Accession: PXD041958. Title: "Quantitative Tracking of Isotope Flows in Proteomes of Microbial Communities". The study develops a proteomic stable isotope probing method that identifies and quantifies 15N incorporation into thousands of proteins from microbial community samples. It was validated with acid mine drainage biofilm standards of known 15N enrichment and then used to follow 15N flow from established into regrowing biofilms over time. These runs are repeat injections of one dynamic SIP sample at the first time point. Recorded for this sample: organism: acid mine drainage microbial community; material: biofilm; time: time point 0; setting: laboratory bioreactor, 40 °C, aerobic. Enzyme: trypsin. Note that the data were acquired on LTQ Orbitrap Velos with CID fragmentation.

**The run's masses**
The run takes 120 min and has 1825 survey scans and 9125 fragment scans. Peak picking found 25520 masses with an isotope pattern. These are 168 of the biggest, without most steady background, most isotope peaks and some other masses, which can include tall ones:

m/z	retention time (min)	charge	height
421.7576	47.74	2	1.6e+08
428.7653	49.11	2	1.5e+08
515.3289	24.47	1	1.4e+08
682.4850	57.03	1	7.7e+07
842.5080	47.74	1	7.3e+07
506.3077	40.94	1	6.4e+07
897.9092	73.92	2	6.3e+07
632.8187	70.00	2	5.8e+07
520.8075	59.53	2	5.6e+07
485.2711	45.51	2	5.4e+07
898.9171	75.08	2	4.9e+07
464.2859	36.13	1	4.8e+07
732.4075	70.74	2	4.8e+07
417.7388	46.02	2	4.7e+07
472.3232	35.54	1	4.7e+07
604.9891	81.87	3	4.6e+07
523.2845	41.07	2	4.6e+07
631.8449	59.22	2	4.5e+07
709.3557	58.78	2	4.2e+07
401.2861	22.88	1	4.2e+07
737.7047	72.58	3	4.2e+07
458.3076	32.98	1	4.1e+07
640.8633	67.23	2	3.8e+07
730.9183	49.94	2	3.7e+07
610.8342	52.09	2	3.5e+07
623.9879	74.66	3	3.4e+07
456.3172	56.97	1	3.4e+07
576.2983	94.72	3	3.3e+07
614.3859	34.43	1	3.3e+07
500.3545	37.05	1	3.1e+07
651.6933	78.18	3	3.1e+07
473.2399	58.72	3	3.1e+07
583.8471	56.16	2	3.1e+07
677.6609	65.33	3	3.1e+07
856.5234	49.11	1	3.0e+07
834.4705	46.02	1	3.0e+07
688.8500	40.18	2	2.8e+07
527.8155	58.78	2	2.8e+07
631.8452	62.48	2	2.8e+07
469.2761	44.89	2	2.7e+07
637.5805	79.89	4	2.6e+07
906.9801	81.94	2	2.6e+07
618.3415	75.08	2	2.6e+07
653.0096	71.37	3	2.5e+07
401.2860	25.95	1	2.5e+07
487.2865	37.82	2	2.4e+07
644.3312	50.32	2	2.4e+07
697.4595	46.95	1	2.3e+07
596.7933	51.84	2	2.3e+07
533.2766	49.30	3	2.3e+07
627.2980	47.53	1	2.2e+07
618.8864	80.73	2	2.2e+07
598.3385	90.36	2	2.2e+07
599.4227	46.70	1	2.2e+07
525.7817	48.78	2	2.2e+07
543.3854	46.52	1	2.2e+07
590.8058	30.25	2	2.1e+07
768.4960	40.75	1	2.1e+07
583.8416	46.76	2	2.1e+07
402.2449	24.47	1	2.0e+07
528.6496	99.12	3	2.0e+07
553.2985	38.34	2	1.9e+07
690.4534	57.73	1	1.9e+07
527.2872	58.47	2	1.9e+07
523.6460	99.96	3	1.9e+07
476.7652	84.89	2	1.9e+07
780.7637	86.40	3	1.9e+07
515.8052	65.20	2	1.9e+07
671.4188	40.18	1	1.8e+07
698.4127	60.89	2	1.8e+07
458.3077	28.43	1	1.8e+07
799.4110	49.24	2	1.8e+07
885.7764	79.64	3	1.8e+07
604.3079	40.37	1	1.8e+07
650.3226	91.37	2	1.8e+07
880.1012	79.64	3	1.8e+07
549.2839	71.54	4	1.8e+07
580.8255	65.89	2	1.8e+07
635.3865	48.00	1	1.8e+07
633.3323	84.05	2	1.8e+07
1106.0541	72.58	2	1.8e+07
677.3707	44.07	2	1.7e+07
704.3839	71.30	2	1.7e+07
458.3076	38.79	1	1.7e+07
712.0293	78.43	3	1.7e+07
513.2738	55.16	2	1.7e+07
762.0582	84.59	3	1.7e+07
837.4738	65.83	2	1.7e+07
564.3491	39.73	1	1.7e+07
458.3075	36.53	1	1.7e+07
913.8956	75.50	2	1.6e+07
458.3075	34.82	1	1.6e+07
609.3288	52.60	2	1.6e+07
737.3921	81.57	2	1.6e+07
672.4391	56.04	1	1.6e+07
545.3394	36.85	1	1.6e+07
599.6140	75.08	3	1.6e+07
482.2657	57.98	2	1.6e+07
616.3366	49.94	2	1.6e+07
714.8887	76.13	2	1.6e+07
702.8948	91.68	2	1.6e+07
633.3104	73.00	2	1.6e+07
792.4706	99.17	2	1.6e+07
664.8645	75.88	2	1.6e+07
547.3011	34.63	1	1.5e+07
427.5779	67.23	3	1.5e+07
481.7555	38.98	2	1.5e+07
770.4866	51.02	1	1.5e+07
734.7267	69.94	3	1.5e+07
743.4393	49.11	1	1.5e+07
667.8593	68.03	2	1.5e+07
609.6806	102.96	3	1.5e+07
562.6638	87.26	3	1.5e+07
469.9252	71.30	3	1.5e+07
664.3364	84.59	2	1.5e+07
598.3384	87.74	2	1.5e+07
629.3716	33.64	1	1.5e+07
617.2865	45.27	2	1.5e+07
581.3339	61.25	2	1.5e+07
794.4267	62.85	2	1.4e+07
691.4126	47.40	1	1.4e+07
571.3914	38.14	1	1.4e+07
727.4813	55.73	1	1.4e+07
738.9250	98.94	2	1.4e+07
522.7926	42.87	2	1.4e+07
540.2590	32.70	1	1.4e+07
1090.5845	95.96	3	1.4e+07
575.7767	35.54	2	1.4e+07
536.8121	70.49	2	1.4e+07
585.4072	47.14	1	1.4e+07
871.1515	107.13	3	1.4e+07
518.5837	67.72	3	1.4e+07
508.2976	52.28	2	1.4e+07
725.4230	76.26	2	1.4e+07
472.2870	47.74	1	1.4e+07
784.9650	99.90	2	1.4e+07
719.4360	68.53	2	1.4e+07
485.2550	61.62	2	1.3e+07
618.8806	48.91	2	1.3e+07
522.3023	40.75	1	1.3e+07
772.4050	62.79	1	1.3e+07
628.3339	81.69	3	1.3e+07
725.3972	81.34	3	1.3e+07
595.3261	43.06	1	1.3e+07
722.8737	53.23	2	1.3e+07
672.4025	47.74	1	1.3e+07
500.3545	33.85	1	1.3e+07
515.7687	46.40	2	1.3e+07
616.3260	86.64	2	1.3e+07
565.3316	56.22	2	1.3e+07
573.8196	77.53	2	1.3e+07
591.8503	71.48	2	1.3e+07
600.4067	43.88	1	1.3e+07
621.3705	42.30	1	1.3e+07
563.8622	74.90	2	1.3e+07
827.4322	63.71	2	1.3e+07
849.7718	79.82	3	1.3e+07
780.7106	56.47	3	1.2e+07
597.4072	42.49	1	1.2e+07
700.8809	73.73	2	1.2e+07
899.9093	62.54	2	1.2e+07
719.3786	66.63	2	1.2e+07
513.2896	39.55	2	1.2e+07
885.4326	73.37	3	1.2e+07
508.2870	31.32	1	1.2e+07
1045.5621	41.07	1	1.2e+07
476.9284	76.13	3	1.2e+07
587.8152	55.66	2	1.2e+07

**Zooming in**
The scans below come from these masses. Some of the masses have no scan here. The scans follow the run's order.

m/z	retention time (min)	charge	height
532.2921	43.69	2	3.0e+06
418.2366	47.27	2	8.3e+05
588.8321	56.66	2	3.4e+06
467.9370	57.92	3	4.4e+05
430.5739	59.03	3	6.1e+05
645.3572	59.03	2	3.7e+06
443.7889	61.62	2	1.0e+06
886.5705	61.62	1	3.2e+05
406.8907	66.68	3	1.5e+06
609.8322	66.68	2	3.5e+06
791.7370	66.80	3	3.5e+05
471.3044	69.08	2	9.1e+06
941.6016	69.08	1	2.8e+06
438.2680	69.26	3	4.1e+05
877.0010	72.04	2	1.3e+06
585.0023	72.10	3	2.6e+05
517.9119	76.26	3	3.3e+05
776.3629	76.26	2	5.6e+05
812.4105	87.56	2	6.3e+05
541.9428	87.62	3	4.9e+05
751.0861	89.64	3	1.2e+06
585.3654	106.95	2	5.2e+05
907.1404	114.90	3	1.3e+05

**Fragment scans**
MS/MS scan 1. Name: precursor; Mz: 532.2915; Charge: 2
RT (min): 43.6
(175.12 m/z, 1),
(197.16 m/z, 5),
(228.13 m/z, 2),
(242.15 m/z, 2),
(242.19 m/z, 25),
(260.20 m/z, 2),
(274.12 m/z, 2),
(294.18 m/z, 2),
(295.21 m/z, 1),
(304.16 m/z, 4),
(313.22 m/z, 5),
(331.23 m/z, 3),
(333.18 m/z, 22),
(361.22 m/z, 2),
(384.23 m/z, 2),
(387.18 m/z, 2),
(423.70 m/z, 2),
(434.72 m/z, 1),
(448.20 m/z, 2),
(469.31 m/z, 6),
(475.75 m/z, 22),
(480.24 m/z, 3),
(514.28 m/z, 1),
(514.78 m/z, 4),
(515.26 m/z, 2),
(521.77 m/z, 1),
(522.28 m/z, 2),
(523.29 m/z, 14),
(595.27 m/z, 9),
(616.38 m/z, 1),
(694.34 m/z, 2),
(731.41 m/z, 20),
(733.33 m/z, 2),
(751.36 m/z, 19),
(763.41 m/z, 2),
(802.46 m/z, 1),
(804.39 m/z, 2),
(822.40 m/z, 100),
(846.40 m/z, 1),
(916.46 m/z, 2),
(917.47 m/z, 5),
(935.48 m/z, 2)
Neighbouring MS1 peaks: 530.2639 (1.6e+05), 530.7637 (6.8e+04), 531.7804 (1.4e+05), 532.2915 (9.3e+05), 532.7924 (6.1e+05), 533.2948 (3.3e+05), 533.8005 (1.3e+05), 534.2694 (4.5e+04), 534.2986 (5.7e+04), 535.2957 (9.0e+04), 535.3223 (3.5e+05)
Peak assignments: -
Peptide: not identified

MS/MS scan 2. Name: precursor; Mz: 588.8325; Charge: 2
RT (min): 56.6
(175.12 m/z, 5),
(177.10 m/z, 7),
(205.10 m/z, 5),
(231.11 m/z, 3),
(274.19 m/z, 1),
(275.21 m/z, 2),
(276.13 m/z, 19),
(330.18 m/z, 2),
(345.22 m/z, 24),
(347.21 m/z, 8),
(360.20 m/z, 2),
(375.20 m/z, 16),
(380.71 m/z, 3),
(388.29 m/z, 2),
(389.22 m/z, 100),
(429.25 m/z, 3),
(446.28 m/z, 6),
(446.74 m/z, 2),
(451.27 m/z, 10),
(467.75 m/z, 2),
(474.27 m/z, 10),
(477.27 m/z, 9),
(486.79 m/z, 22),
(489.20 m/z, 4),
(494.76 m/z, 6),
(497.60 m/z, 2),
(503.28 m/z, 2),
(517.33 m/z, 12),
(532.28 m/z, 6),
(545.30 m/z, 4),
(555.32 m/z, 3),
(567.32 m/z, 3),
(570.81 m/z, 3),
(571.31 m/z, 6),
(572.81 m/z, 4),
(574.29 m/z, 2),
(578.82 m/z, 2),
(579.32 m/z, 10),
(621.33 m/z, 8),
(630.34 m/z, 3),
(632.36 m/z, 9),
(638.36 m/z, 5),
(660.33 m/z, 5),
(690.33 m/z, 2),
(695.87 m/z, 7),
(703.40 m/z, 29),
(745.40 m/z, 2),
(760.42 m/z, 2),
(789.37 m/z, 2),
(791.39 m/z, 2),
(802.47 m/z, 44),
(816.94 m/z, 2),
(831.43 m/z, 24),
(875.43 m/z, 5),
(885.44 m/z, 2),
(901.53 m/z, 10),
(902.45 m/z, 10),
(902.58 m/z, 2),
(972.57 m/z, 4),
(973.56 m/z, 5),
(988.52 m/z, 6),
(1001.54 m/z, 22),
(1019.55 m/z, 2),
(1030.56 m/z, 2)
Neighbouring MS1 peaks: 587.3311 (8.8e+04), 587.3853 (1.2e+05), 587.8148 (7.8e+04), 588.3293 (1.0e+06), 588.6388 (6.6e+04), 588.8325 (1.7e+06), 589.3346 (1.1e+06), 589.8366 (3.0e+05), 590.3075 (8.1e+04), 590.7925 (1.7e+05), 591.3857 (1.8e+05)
Peak assignments:
y2: 275.21
y3: 388.29
y4: 517.33
y5: 632.36
y6: 703.40
y7: 802.47
y8: 901.53
y8++: 451.27
y9: 972.57
y9++: 486.79
b2: 205.10
b3: 276.13
b4: 375.20
b5: 474.27
b7: 660.33
b8: 789.37
b10: 1030.56
a2: 177.10
a4: 347.21
a5: 446.28
Peptide: GFAVVADEIKK, confident, 99%

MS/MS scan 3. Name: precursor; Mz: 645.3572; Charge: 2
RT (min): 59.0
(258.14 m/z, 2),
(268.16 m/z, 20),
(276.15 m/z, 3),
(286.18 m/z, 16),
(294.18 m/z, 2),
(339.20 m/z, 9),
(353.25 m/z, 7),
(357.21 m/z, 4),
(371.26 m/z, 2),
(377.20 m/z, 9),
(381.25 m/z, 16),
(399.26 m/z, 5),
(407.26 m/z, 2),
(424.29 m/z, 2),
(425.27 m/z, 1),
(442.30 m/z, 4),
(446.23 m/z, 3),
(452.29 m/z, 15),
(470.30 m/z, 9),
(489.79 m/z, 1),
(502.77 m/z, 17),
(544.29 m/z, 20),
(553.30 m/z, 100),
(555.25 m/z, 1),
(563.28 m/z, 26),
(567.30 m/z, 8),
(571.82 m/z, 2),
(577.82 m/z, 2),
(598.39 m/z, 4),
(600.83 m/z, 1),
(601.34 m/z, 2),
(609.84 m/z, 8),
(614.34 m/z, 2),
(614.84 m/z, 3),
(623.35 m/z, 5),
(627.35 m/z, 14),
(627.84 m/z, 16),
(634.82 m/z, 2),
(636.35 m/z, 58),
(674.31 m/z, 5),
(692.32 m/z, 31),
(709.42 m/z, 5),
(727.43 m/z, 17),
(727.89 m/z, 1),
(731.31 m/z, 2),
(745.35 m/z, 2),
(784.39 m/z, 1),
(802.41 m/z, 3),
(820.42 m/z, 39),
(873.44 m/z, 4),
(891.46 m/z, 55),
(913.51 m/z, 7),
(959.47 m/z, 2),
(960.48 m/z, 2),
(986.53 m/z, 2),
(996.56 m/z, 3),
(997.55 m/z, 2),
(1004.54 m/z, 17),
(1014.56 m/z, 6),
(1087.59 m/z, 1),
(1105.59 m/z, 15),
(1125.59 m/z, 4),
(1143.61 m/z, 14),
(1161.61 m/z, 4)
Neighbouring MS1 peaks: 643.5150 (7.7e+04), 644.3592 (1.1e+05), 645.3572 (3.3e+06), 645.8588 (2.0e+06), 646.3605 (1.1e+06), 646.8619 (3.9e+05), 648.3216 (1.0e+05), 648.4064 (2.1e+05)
Peak assignments:
y2: 276.15
y3: 377.20
y4: 563.28
y5: 692.32
y6: 820.42
y7: 891.46
y7++: 446.23
y8: 1004.54
y8++: 502.77
y9: 1105.59
y9++: 553.30
y10++: 609.84
b3: 286.18
b4: 399.26
b5: 470.30
b6: 598.39
b7: 727.43
b8: 913.51
b9: 1014.56
b10: 1143.61
y2-H2O: 258.14
y5-H2O: 674.31
y6-H2O: 802.41
y7-H2O: 873.44
y8-H2O: 986.53
y9-H2O++: 544.29
y10-H2O++: 600.83
b3-H2O: 268.16
b4-H2O: 381.25
b5-H2O: 452.29
b7-H2O: 709.42
b10-H2O: 1125.59
a4: 371.26
a5: 442.30
precursor-H2O++: 636.35
y10-H2O++ iso1: 601.34
Peptide: ALTIAKEWTEK, confident, 99%

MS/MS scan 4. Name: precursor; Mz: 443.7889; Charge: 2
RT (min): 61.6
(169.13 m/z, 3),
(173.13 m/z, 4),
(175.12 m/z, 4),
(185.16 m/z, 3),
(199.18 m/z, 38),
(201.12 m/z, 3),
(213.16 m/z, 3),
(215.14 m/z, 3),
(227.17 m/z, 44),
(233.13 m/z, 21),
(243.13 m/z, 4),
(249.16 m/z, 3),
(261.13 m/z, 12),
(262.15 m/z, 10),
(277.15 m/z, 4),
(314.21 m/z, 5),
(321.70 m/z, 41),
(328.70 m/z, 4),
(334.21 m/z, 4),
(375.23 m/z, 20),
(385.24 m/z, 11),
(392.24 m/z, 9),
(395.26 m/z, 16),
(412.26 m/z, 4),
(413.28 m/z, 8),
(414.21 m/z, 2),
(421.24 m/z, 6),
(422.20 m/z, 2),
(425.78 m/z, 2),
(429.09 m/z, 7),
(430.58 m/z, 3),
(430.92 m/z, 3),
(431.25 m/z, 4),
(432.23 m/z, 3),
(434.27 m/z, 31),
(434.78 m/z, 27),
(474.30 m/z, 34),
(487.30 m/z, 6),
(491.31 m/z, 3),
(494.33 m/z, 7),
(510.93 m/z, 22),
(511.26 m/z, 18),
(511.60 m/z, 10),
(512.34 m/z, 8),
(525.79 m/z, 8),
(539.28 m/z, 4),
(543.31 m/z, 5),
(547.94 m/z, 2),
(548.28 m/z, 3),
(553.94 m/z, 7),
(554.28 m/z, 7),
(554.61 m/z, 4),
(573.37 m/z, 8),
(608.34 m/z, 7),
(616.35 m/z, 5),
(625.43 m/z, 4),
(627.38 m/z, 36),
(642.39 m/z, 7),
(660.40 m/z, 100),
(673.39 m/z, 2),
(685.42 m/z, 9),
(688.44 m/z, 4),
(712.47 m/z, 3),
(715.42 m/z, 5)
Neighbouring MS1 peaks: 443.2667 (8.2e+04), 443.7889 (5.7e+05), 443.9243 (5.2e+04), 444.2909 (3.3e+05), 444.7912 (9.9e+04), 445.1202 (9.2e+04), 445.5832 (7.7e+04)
Peak assignments:
y1: 175.12
y2: 262.15
y3: 375.23
y4: 474.30
y5: 573.37
y6: 660.40
b2: 227.17
b3: 314.21
b4: 413.28
b5: 512.34
b6: 625.43
y6-H2O: 642.39
y6-H2O++: 321.70
b4-H2O: 395.26
b5-H2O: 494.33
a2: 199.18
precursor-H2O++: 434.78
int. LS-CO: 173.13
int. VI-CO: 185.16
int. LS: 201.12
int. VI: 213.16
Peptide: LLSVVISR, confident, 99%

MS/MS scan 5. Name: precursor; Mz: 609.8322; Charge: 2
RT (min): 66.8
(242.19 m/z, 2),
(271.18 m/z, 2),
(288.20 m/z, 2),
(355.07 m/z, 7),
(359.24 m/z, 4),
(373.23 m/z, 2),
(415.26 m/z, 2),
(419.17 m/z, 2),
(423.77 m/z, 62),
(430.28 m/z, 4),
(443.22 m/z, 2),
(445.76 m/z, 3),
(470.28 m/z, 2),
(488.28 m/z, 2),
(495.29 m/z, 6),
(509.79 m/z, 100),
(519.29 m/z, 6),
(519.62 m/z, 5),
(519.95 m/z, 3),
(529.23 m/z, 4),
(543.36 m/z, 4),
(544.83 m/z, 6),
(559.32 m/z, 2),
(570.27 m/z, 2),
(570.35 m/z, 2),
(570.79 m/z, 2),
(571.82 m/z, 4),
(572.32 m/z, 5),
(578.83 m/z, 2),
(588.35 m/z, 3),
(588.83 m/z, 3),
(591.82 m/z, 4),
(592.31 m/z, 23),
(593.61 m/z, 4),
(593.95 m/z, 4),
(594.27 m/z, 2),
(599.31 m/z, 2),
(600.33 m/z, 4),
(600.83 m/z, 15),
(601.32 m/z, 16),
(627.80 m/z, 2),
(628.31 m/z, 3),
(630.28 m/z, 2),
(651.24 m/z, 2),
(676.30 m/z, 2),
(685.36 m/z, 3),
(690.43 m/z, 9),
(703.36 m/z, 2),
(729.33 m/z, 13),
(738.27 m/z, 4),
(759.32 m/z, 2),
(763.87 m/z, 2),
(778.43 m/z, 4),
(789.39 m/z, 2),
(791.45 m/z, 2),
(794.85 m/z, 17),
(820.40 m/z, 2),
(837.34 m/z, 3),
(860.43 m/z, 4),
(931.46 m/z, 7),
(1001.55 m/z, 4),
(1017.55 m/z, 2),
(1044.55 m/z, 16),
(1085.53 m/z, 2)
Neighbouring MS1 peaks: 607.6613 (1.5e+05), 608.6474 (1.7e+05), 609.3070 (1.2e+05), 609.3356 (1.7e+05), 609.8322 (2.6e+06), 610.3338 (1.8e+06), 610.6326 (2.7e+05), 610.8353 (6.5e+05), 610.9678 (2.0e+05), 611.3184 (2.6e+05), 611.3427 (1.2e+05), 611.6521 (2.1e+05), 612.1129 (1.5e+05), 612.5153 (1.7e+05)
Peak assignments:
y2: 288.20
y3: 359.24
y4: 430.28
y5: 543.36
y6: 690.43
y7++: 423.77
y9++: 509.79
b5: 529.23
b6: 676.30
b7: 789.39
b8: 860.43
b9: 931.46
b10: 1044.55
y2-NH3: 271.18
y7-NH3++: 415.26
y9-NH3: 1001.55
precursor-H2O++: 600.83
precursor-NH3++: 601.32
Peptide: AQ(+0.98)GDRFLAALR, confident, 99%

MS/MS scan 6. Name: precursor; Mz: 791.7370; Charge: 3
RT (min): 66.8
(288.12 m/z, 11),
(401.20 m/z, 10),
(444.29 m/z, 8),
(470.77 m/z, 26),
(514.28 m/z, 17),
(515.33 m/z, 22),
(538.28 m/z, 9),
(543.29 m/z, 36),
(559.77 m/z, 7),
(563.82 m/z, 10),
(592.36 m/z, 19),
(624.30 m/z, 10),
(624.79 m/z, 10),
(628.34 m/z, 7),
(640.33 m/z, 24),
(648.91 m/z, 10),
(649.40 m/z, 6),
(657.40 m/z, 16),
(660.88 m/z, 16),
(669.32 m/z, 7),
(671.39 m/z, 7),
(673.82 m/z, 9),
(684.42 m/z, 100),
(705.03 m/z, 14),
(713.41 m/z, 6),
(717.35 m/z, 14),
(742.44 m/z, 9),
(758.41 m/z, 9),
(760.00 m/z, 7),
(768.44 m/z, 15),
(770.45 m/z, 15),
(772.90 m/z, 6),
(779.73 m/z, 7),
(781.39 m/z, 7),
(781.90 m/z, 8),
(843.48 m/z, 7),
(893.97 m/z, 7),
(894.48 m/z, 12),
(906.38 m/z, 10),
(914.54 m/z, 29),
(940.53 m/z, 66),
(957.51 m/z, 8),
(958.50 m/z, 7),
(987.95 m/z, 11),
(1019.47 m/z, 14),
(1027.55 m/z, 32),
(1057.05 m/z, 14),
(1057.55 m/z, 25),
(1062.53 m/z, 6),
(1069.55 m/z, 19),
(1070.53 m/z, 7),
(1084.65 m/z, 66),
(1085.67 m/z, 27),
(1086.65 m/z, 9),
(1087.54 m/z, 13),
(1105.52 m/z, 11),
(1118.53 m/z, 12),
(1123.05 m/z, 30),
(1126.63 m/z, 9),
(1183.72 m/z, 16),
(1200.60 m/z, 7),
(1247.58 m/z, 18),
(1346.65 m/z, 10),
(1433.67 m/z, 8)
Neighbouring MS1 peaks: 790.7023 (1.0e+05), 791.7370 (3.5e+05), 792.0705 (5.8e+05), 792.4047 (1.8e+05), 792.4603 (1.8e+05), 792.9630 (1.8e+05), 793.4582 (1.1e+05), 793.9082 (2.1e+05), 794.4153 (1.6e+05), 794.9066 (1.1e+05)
Peak assignments:
y5: 543.29
y6: 671.39
y7: 742.44
y8: 843.48
y9: 940.53
y9++: 470.77
y10: 1027.55
y10++: 514.28
y11: 1126.63
y11++: 563.82
y12++: 628.34
y17++: 893.97
y18++: 958.50
y20++: 1087.54
y21++: 1123.05
b8: 906.38
b9: 1019.47
b10: 1118.53
b10++: 559.77
b11: 1247.58
b11++: 624.30
b12: 1346.65
b12++: 673.82
b13: 1433.67
b13++: 717.35
b20++: 1062.53
b21-NH3++: 1105.52
Peptide: KAEEQ(+0.98)GFDLVEVSPTAKPPVCK, fairly confident, 95%

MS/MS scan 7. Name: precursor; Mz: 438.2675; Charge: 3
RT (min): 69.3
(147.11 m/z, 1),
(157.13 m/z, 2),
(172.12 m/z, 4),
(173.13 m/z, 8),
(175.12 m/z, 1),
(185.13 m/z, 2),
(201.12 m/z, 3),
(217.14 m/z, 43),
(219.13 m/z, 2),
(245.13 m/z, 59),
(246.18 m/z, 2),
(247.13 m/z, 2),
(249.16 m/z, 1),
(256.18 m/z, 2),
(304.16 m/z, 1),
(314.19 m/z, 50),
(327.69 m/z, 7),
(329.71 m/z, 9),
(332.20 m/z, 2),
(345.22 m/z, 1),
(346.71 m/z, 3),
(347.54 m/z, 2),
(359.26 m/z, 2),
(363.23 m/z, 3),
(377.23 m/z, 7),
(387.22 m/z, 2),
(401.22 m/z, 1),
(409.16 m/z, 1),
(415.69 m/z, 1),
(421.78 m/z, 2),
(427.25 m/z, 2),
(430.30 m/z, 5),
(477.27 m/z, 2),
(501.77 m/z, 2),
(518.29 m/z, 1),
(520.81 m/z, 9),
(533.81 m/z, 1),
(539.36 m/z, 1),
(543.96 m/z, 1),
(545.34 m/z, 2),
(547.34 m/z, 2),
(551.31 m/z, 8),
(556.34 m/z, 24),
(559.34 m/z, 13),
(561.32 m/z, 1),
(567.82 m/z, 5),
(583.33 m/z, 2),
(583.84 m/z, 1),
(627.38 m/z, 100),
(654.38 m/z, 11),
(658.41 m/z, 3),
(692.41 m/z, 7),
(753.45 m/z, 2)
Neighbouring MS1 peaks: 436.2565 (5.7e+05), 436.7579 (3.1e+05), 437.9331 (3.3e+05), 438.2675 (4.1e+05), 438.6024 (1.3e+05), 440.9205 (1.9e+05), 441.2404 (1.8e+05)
Peak assignments: -
Peptide: no reliable match

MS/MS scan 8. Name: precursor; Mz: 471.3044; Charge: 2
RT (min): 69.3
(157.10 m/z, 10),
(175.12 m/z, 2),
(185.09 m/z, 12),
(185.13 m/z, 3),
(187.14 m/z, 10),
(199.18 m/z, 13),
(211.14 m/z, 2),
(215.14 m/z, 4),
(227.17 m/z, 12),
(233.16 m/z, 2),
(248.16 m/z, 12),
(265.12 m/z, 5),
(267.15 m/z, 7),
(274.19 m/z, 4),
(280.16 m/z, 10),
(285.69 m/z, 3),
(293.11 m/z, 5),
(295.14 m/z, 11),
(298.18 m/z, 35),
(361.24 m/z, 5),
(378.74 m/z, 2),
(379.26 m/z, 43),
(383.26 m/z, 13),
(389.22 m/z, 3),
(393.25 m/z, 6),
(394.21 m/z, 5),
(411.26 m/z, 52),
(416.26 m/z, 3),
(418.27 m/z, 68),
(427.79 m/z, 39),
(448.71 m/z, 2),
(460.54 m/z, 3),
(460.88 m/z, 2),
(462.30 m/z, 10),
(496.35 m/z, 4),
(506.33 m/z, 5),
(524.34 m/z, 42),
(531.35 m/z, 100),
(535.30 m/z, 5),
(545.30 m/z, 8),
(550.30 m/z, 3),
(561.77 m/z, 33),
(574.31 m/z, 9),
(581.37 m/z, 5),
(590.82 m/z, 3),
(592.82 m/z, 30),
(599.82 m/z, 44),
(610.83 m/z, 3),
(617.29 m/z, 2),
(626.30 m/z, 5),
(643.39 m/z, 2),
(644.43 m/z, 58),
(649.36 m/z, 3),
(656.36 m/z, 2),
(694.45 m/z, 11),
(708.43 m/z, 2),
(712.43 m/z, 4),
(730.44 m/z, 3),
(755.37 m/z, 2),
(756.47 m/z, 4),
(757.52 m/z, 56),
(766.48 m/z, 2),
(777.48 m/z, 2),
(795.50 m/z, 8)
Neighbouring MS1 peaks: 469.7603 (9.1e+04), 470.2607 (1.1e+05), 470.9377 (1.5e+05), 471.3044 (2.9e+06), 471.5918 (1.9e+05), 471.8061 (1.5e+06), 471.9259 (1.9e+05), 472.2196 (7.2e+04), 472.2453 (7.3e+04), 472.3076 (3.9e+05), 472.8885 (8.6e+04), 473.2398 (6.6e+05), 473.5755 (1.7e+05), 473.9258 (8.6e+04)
Peak assignments:
y2: 248.16
y3: 361.24
y4: 418.27
y5: 531.35
y6: 644.43
y7: 757.52
y7++: 379.26
y8++: 427.79
b2: 185.09
b3: 298.18
b4: 411.26
b5: 524.34
b6: 581.37
b7: 694.45
b8: 795.50
b3-H2O: 280.16
b4-H2O: 393.25
b5-H2O: 506.33
b8-H2O: 777.48
a2: 157.10
a4: 383.26
a5: 496.35
precursor-H2O++: 462.30
int. IT-CO: 187.14
int. LL-CO: 199.18
int. PL: 211.14
int. IT: 215.14
int. LL: 227.17
Peptide: SPLLLGITK, confident, 99%

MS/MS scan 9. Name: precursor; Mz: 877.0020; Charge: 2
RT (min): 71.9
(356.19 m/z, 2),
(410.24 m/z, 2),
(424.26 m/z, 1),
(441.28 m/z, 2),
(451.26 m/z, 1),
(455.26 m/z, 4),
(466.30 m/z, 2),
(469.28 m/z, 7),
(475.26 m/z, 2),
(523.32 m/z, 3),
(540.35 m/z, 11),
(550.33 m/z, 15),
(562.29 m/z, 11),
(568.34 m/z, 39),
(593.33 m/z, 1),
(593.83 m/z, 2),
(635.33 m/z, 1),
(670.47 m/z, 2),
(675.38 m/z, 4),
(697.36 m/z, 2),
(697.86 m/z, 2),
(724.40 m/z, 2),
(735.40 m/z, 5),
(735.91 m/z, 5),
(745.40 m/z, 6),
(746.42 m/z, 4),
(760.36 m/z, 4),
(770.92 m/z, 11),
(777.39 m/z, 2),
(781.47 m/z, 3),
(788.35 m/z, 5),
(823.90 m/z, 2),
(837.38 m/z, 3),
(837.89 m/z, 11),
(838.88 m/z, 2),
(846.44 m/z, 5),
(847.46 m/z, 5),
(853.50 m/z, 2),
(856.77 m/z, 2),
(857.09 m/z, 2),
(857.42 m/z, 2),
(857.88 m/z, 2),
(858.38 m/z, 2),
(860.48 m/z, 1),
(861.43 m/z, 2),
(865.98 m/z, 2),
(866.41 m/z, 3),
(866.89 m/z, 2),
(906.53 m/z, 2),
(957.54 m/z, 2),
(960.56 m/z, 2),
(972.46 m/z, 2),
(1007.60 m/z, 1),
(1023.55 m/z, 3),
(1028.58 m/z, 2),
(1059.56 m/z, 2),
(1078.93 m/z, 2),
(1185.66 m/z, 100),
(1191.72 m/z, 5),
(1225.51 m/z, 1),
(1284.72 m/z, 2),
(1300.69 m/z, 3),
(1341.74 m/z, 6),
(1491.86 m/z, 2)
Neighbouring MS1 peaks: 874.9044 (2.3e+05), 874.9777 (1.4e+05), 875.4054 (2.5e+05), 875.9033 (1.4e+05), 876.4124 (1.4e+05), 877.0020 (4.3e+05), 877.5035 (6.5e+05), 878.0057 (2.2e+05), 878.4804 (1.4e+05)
Peak assignments:
y4: 475.26
y5: 562.29
y6: 675.38
y7: 746.42
y8: 847.46
y9: 960.56
y11: 1185.66
y11++: 593.33
y12: 1284.72
y13: 1341.74
y15++: 735.40
y16++: 770.92
b6: 469.28
b7: 568.34
b10: 906.53
b11: 1007.60
b13: 1191.72
b16: 1491.86
b6-H2O: 451.26
b7-H2O: 550.33
a6: 441.28
a7: 540.35
y11++ iso1: 593.83
y15++ iso1: 735.91
Peptide: IVAGAGVPQLTAISNVSR, confident, 99%

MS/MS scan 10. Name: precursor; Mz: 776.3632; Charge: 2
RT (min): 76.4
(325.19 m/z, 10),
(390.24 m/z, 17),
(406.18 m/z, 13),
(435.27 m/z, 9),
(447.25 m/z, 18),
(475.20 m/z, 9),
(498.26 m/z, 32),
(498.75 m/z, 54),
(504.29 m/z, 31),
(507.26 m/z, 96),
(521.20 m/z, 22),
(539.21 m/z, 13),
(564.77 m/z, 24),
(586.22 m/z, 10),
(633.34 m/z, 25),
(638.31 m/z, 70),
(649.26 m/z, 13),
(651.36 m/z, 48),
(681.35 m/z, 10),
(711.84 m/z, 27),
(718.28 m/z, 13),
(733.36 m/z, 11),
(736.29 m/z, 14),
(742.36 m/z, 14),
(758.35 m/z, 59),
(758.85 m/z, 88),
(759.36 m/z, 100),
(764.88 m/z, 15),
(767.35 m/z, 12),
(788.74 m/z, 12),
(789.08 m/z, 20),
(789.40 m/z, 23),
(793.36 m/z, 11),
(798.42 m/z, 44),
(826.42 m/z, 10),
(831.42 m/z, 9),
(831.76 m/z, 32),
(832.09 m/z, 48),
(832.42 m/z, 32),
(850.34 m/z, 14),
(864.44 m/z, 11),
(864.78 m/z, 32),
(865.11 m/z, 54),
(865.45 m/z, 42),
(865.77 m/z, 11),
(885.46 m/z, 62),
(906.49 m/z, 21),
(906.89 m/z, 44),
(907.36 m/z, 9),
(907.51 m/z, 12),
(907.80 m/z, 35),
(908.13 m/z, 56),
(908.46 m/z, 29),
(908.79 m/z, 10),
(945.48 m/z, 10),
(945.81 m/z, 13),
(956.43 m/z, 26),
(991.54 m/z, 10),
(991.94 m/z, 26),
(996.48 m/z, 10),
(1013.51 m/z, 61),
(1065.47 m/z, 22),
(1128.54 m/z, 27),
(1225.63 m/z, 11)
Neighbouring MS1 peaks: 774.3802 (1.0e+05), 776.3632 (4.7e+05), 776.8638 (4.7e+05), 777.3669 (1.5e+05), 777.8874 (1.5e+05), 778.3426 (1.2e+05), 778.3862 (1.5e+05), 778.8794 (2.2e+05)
Peak assignments:
y3: 390.24
y4: 504.29
y5: 651.36
y6: 798.42
y7: 885.46
y8: 1013.51
y8++: 507.26
y9: 1128.54
y9++: 564.77
y10++: 638.31
y11++: 711.84
b4: 539.21
y8-H2O++: 498.26
y8-NH3++: 498.75
b3-H2O: 406.18
b4-H2O: 521.20
b5-H2O: 649.26
b6-H2O: 736.29
Peptide: Q(+0.98)FFDQSFFNSKR, confident, 99%

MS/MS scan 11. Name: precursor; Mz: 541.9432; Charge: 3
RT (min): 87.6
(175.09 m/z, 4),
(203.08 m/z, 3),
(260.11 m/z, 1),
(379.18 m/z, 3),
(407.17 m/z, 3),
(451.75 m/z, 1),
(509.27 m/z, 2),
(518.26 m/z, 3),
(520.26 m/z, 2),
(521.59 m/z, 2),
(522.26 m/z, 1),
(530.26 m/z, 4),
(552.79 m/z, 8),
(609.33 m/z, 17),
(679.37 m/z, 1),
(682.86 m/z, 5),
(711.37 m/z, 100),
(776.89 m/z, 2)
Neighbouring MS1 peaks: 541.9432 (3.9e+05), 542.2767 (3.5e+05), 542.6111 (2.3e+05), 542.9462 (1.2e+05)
Peak assignments:
y7++: 451.75
y8++: 509.27
y9++: 552.79
y10++: 609.33
y11++: 682.86
y12++: 711.37
y13++: 776.89
y13+++: 518.26
b2: 203.08
b3: 260.11
b4: 407.17
b5: 520.26
a2: 175.09
a4: 379.18
Peptide: AMGFLSDIDRLTER, confident, 99%

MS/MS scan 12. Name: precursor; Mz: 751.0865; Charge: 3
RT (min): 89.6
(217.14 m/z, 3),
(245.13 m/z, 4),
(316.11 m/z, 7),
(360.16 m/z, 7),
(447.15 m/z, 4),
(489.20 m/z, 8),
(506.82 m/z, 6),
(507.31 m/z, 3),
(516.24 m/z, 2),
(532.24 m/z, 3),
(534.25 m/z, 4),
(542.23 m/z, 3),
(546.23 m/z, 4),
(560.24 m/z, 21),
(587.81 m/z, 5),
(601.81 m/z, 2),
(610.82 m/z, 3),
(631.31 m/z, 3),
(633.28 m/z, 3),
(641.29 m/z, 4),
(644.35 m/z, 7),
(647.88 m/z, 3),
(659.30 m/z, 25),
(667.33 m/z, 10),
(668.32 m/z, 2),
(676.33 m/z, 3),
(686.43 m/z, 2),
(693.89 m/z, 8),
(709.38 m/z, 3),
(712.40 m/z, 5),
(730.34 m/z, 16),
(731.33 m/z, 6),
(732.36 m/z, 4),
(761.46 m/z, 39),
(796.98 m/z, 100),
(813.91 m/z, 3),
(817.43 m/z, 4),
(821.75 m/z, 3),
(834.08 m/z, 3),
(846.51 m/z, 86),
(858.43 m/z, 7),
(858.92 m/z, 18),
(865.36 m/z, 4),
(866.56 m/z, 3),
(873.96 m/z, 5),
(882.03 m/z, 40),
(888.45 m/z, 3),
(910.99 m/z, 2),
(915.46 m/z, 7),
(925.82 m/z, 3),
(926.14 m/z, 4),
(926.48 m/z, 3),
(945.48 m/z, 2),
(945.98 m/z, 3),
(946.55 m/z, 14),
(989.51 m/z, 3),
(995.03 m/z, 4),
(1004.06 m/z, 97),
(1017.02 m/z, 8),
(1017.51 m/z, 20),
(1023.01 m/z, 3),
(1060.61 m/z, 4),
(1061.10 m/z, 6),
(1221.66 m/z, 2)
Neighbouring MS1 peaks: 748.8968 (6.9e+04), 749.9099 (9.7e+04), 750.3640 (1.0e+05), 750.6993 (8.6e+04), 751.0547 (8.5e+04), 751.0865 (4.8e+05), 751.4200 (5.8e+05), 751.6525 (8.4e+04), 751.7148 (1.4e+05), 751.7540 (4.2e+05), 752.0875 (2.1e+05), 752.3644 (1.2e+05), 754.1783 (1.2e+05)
Peak assignments:
y6: 686.43
y9++: 506.82
y14++: 761.46
y15++: 796.98
y16++: 846.51
y17++: 882.03
y18++: 946.55
y19++: 1004.06
y20++: 1060.61
b2: 245.13
b3: 360.16
b4: 489.20
b5: 560.24
b6: 659.30
b7: 730.34
y12-NH3++: 647.88
b5-H2O: 542.23
b6-H2O: 641.29
a2: 217.14
a5: 532.24
a6: 631.31
int. DQ(+0.98)A: 316.11
Peptide: MIDQ(+0.98)AVAPLLADGRIPISTLR, fairly confident, 90%

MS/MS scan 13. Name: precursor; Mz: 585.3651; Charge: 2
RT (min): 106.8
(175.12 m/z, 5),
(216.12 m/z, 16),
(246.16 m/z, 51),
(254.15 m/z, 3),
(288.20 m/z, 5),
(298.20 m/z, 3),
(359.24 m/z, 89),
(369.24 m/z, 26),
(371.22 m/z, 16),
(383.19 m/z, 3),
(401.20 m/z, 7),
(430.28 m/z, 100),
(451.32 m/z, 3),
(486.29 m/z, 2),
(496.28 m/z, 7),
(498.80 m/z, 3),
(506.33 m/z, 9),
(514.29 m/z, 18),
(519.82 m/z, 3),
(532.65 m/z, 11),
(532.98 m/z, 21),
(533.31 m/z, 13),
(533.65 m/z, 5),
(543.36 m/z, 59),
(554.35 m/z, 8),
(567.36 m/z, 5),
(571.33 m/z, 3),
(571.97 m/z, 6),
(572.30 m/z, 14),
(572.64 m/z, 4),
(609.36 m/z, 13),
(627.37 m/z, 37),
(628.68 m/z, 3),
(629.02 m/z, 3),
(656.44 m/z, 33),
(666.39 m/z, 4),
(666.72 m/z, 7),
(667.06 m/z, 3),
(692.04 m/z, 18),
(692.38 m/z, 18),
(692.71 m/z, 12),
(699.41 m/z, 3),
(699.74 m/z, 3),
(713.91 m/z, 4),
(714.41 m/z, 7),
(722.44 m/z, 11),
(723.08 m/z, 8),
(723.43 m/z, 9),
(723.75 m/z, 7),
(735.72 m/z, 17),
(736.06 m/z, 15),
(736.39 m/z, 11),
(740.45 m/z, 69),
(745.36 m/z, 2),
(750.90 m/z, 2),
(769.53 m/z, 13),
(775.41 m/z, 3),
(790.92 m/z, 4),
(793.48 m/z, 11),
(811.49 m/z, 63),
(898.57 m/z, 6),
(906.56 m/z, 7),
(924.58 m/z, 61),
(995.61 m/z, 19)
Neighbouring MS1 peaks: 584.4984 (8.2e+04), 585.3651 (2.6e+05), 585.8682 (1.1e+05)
Peak assignments:
y1: 175.12
y2: 246.16
y3: 359.24
y4: 430.28
y5: 543.36
y6: 656.44
y7: 769.53
y8: 898.57
y9++: 506.33
b4: 401.20
b5: 514.29
b6: 627.37
b7: 740.45
b8: 811.49
b9: 924.58
b10: 995.61
b3-H2O: 254.15
b4-H2O: 383.19
b5-H2O: 496.28
b6-H2O: 609.36
b7-H2O: 722.44
b8-H2O: 793.48
b9-H2O: 906.56
a5: 486.29
Peptide: GTLELLLALAR, confident, 99%

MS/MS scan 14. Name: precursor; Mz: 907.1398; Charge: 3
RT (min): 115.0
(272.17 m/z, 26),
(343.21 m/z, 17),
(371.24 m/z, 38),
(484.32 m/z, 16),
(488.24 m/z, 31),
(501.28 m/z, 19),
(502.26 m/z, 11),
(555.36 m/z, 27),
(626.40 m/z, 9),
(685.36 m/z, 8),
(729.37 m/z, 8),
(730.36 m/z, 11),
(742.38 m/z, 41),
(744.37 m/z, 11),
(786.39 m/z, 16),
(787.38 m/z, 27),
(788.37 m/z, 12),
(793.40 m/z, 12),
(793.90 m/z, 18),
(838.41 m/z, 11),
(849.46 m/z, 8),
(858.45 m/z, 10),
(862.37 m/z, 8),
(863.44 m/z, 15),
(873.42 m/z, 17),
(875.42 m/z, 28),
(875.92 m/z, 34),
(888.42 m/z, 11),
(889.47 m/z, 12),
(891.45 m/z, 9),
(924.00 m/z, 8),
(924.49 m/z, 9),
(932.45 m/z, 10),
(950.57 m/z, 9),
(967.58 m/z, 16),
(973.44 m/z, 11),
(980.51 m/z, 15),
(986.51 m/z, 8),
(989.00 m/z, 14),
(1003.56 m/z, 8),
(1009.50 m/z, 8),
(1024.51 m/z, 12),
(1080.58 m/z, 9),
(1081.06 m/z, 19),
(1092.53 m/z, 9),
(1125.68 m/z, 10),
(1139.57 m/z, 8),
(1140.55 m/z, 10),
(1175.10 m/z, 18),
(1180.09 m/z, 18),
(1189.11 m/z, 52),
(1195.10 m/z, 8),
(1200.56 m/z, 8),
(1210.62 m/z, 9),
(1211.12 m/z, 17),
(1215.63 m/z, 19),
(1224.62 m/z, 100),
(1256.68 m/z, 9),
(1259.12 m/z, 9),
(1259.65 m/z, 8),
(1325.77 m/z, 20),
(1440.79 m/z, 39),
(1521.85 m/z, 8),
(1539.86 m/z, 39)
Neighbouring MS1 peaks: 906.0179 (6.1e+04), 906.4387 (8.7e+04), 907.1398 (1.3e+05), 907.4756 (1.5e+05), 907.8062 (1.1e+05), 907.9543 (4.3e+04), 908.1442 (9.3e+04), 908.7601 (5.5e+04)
Peak assignments:
y2: 272.17
y3: 343.21
y6: 685.36
y7: 742.38
y8: 873.42
y9: 986.51
y21++: 1210.62
b16++: 924.00
b20++: 1139.57
b21++: 1189.11
b22++: 1224.62
b15-H2O++: 858.45
b17-H2O++: 980.51
b21-H2O++: 1180.09
b22-H2O++: 1215.63
y21++ iso1: 1211.12
Peptide: VSIPDYLEADRIFTILMGDQVAPR, fairly confident, 90%

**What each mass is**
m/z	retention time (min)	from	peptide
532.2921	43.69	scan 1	unknown
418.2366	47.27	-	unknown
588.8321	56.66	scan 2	GFAVVADEIKK
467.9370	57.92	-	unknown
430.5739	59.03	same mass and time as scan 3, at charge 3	ALTIAKEWTEK
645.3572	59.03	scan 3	ALTIAKEWTEK
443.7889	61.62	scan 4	LLSVVISR
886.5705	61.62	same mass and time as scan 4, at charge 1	LLSVVISR
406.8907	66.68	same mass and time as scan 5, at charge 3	AQ(+0.98)GDRFLAALR
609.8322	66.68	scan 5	AQ(+0.98)GDRFLAALR
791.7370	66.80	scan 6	KAEEQ(+0.98)GFDLVEVSPTAKPPVCK
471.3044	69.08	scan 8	SPLLLGITK
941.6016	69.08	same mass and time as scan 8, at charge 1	SPLLLGITK
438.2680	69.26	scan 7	unknown
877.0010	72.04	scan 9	IVAGAGVPQLTAISNVSR
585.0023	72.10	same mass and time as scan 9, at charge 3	IVAGAGVPQLTAISNVSR
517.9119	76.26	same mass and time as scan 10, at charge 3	Q(+0.98)FFDQSFFNSKR
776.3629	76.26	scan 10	Q(+0.98)FFDQSFFNSKR
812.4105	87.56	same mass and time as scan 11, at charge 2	AMGFLSDIDRLTER
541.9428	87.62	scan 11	AMGFLSDIDRLTER
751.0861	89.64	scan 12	MIDQ(+0.98)AVAPLLADGRIPISTLR
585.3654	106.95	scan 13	GTLELLLALAR
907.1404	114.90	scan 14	VSIPDYLEADRIFTILMGDQVAPR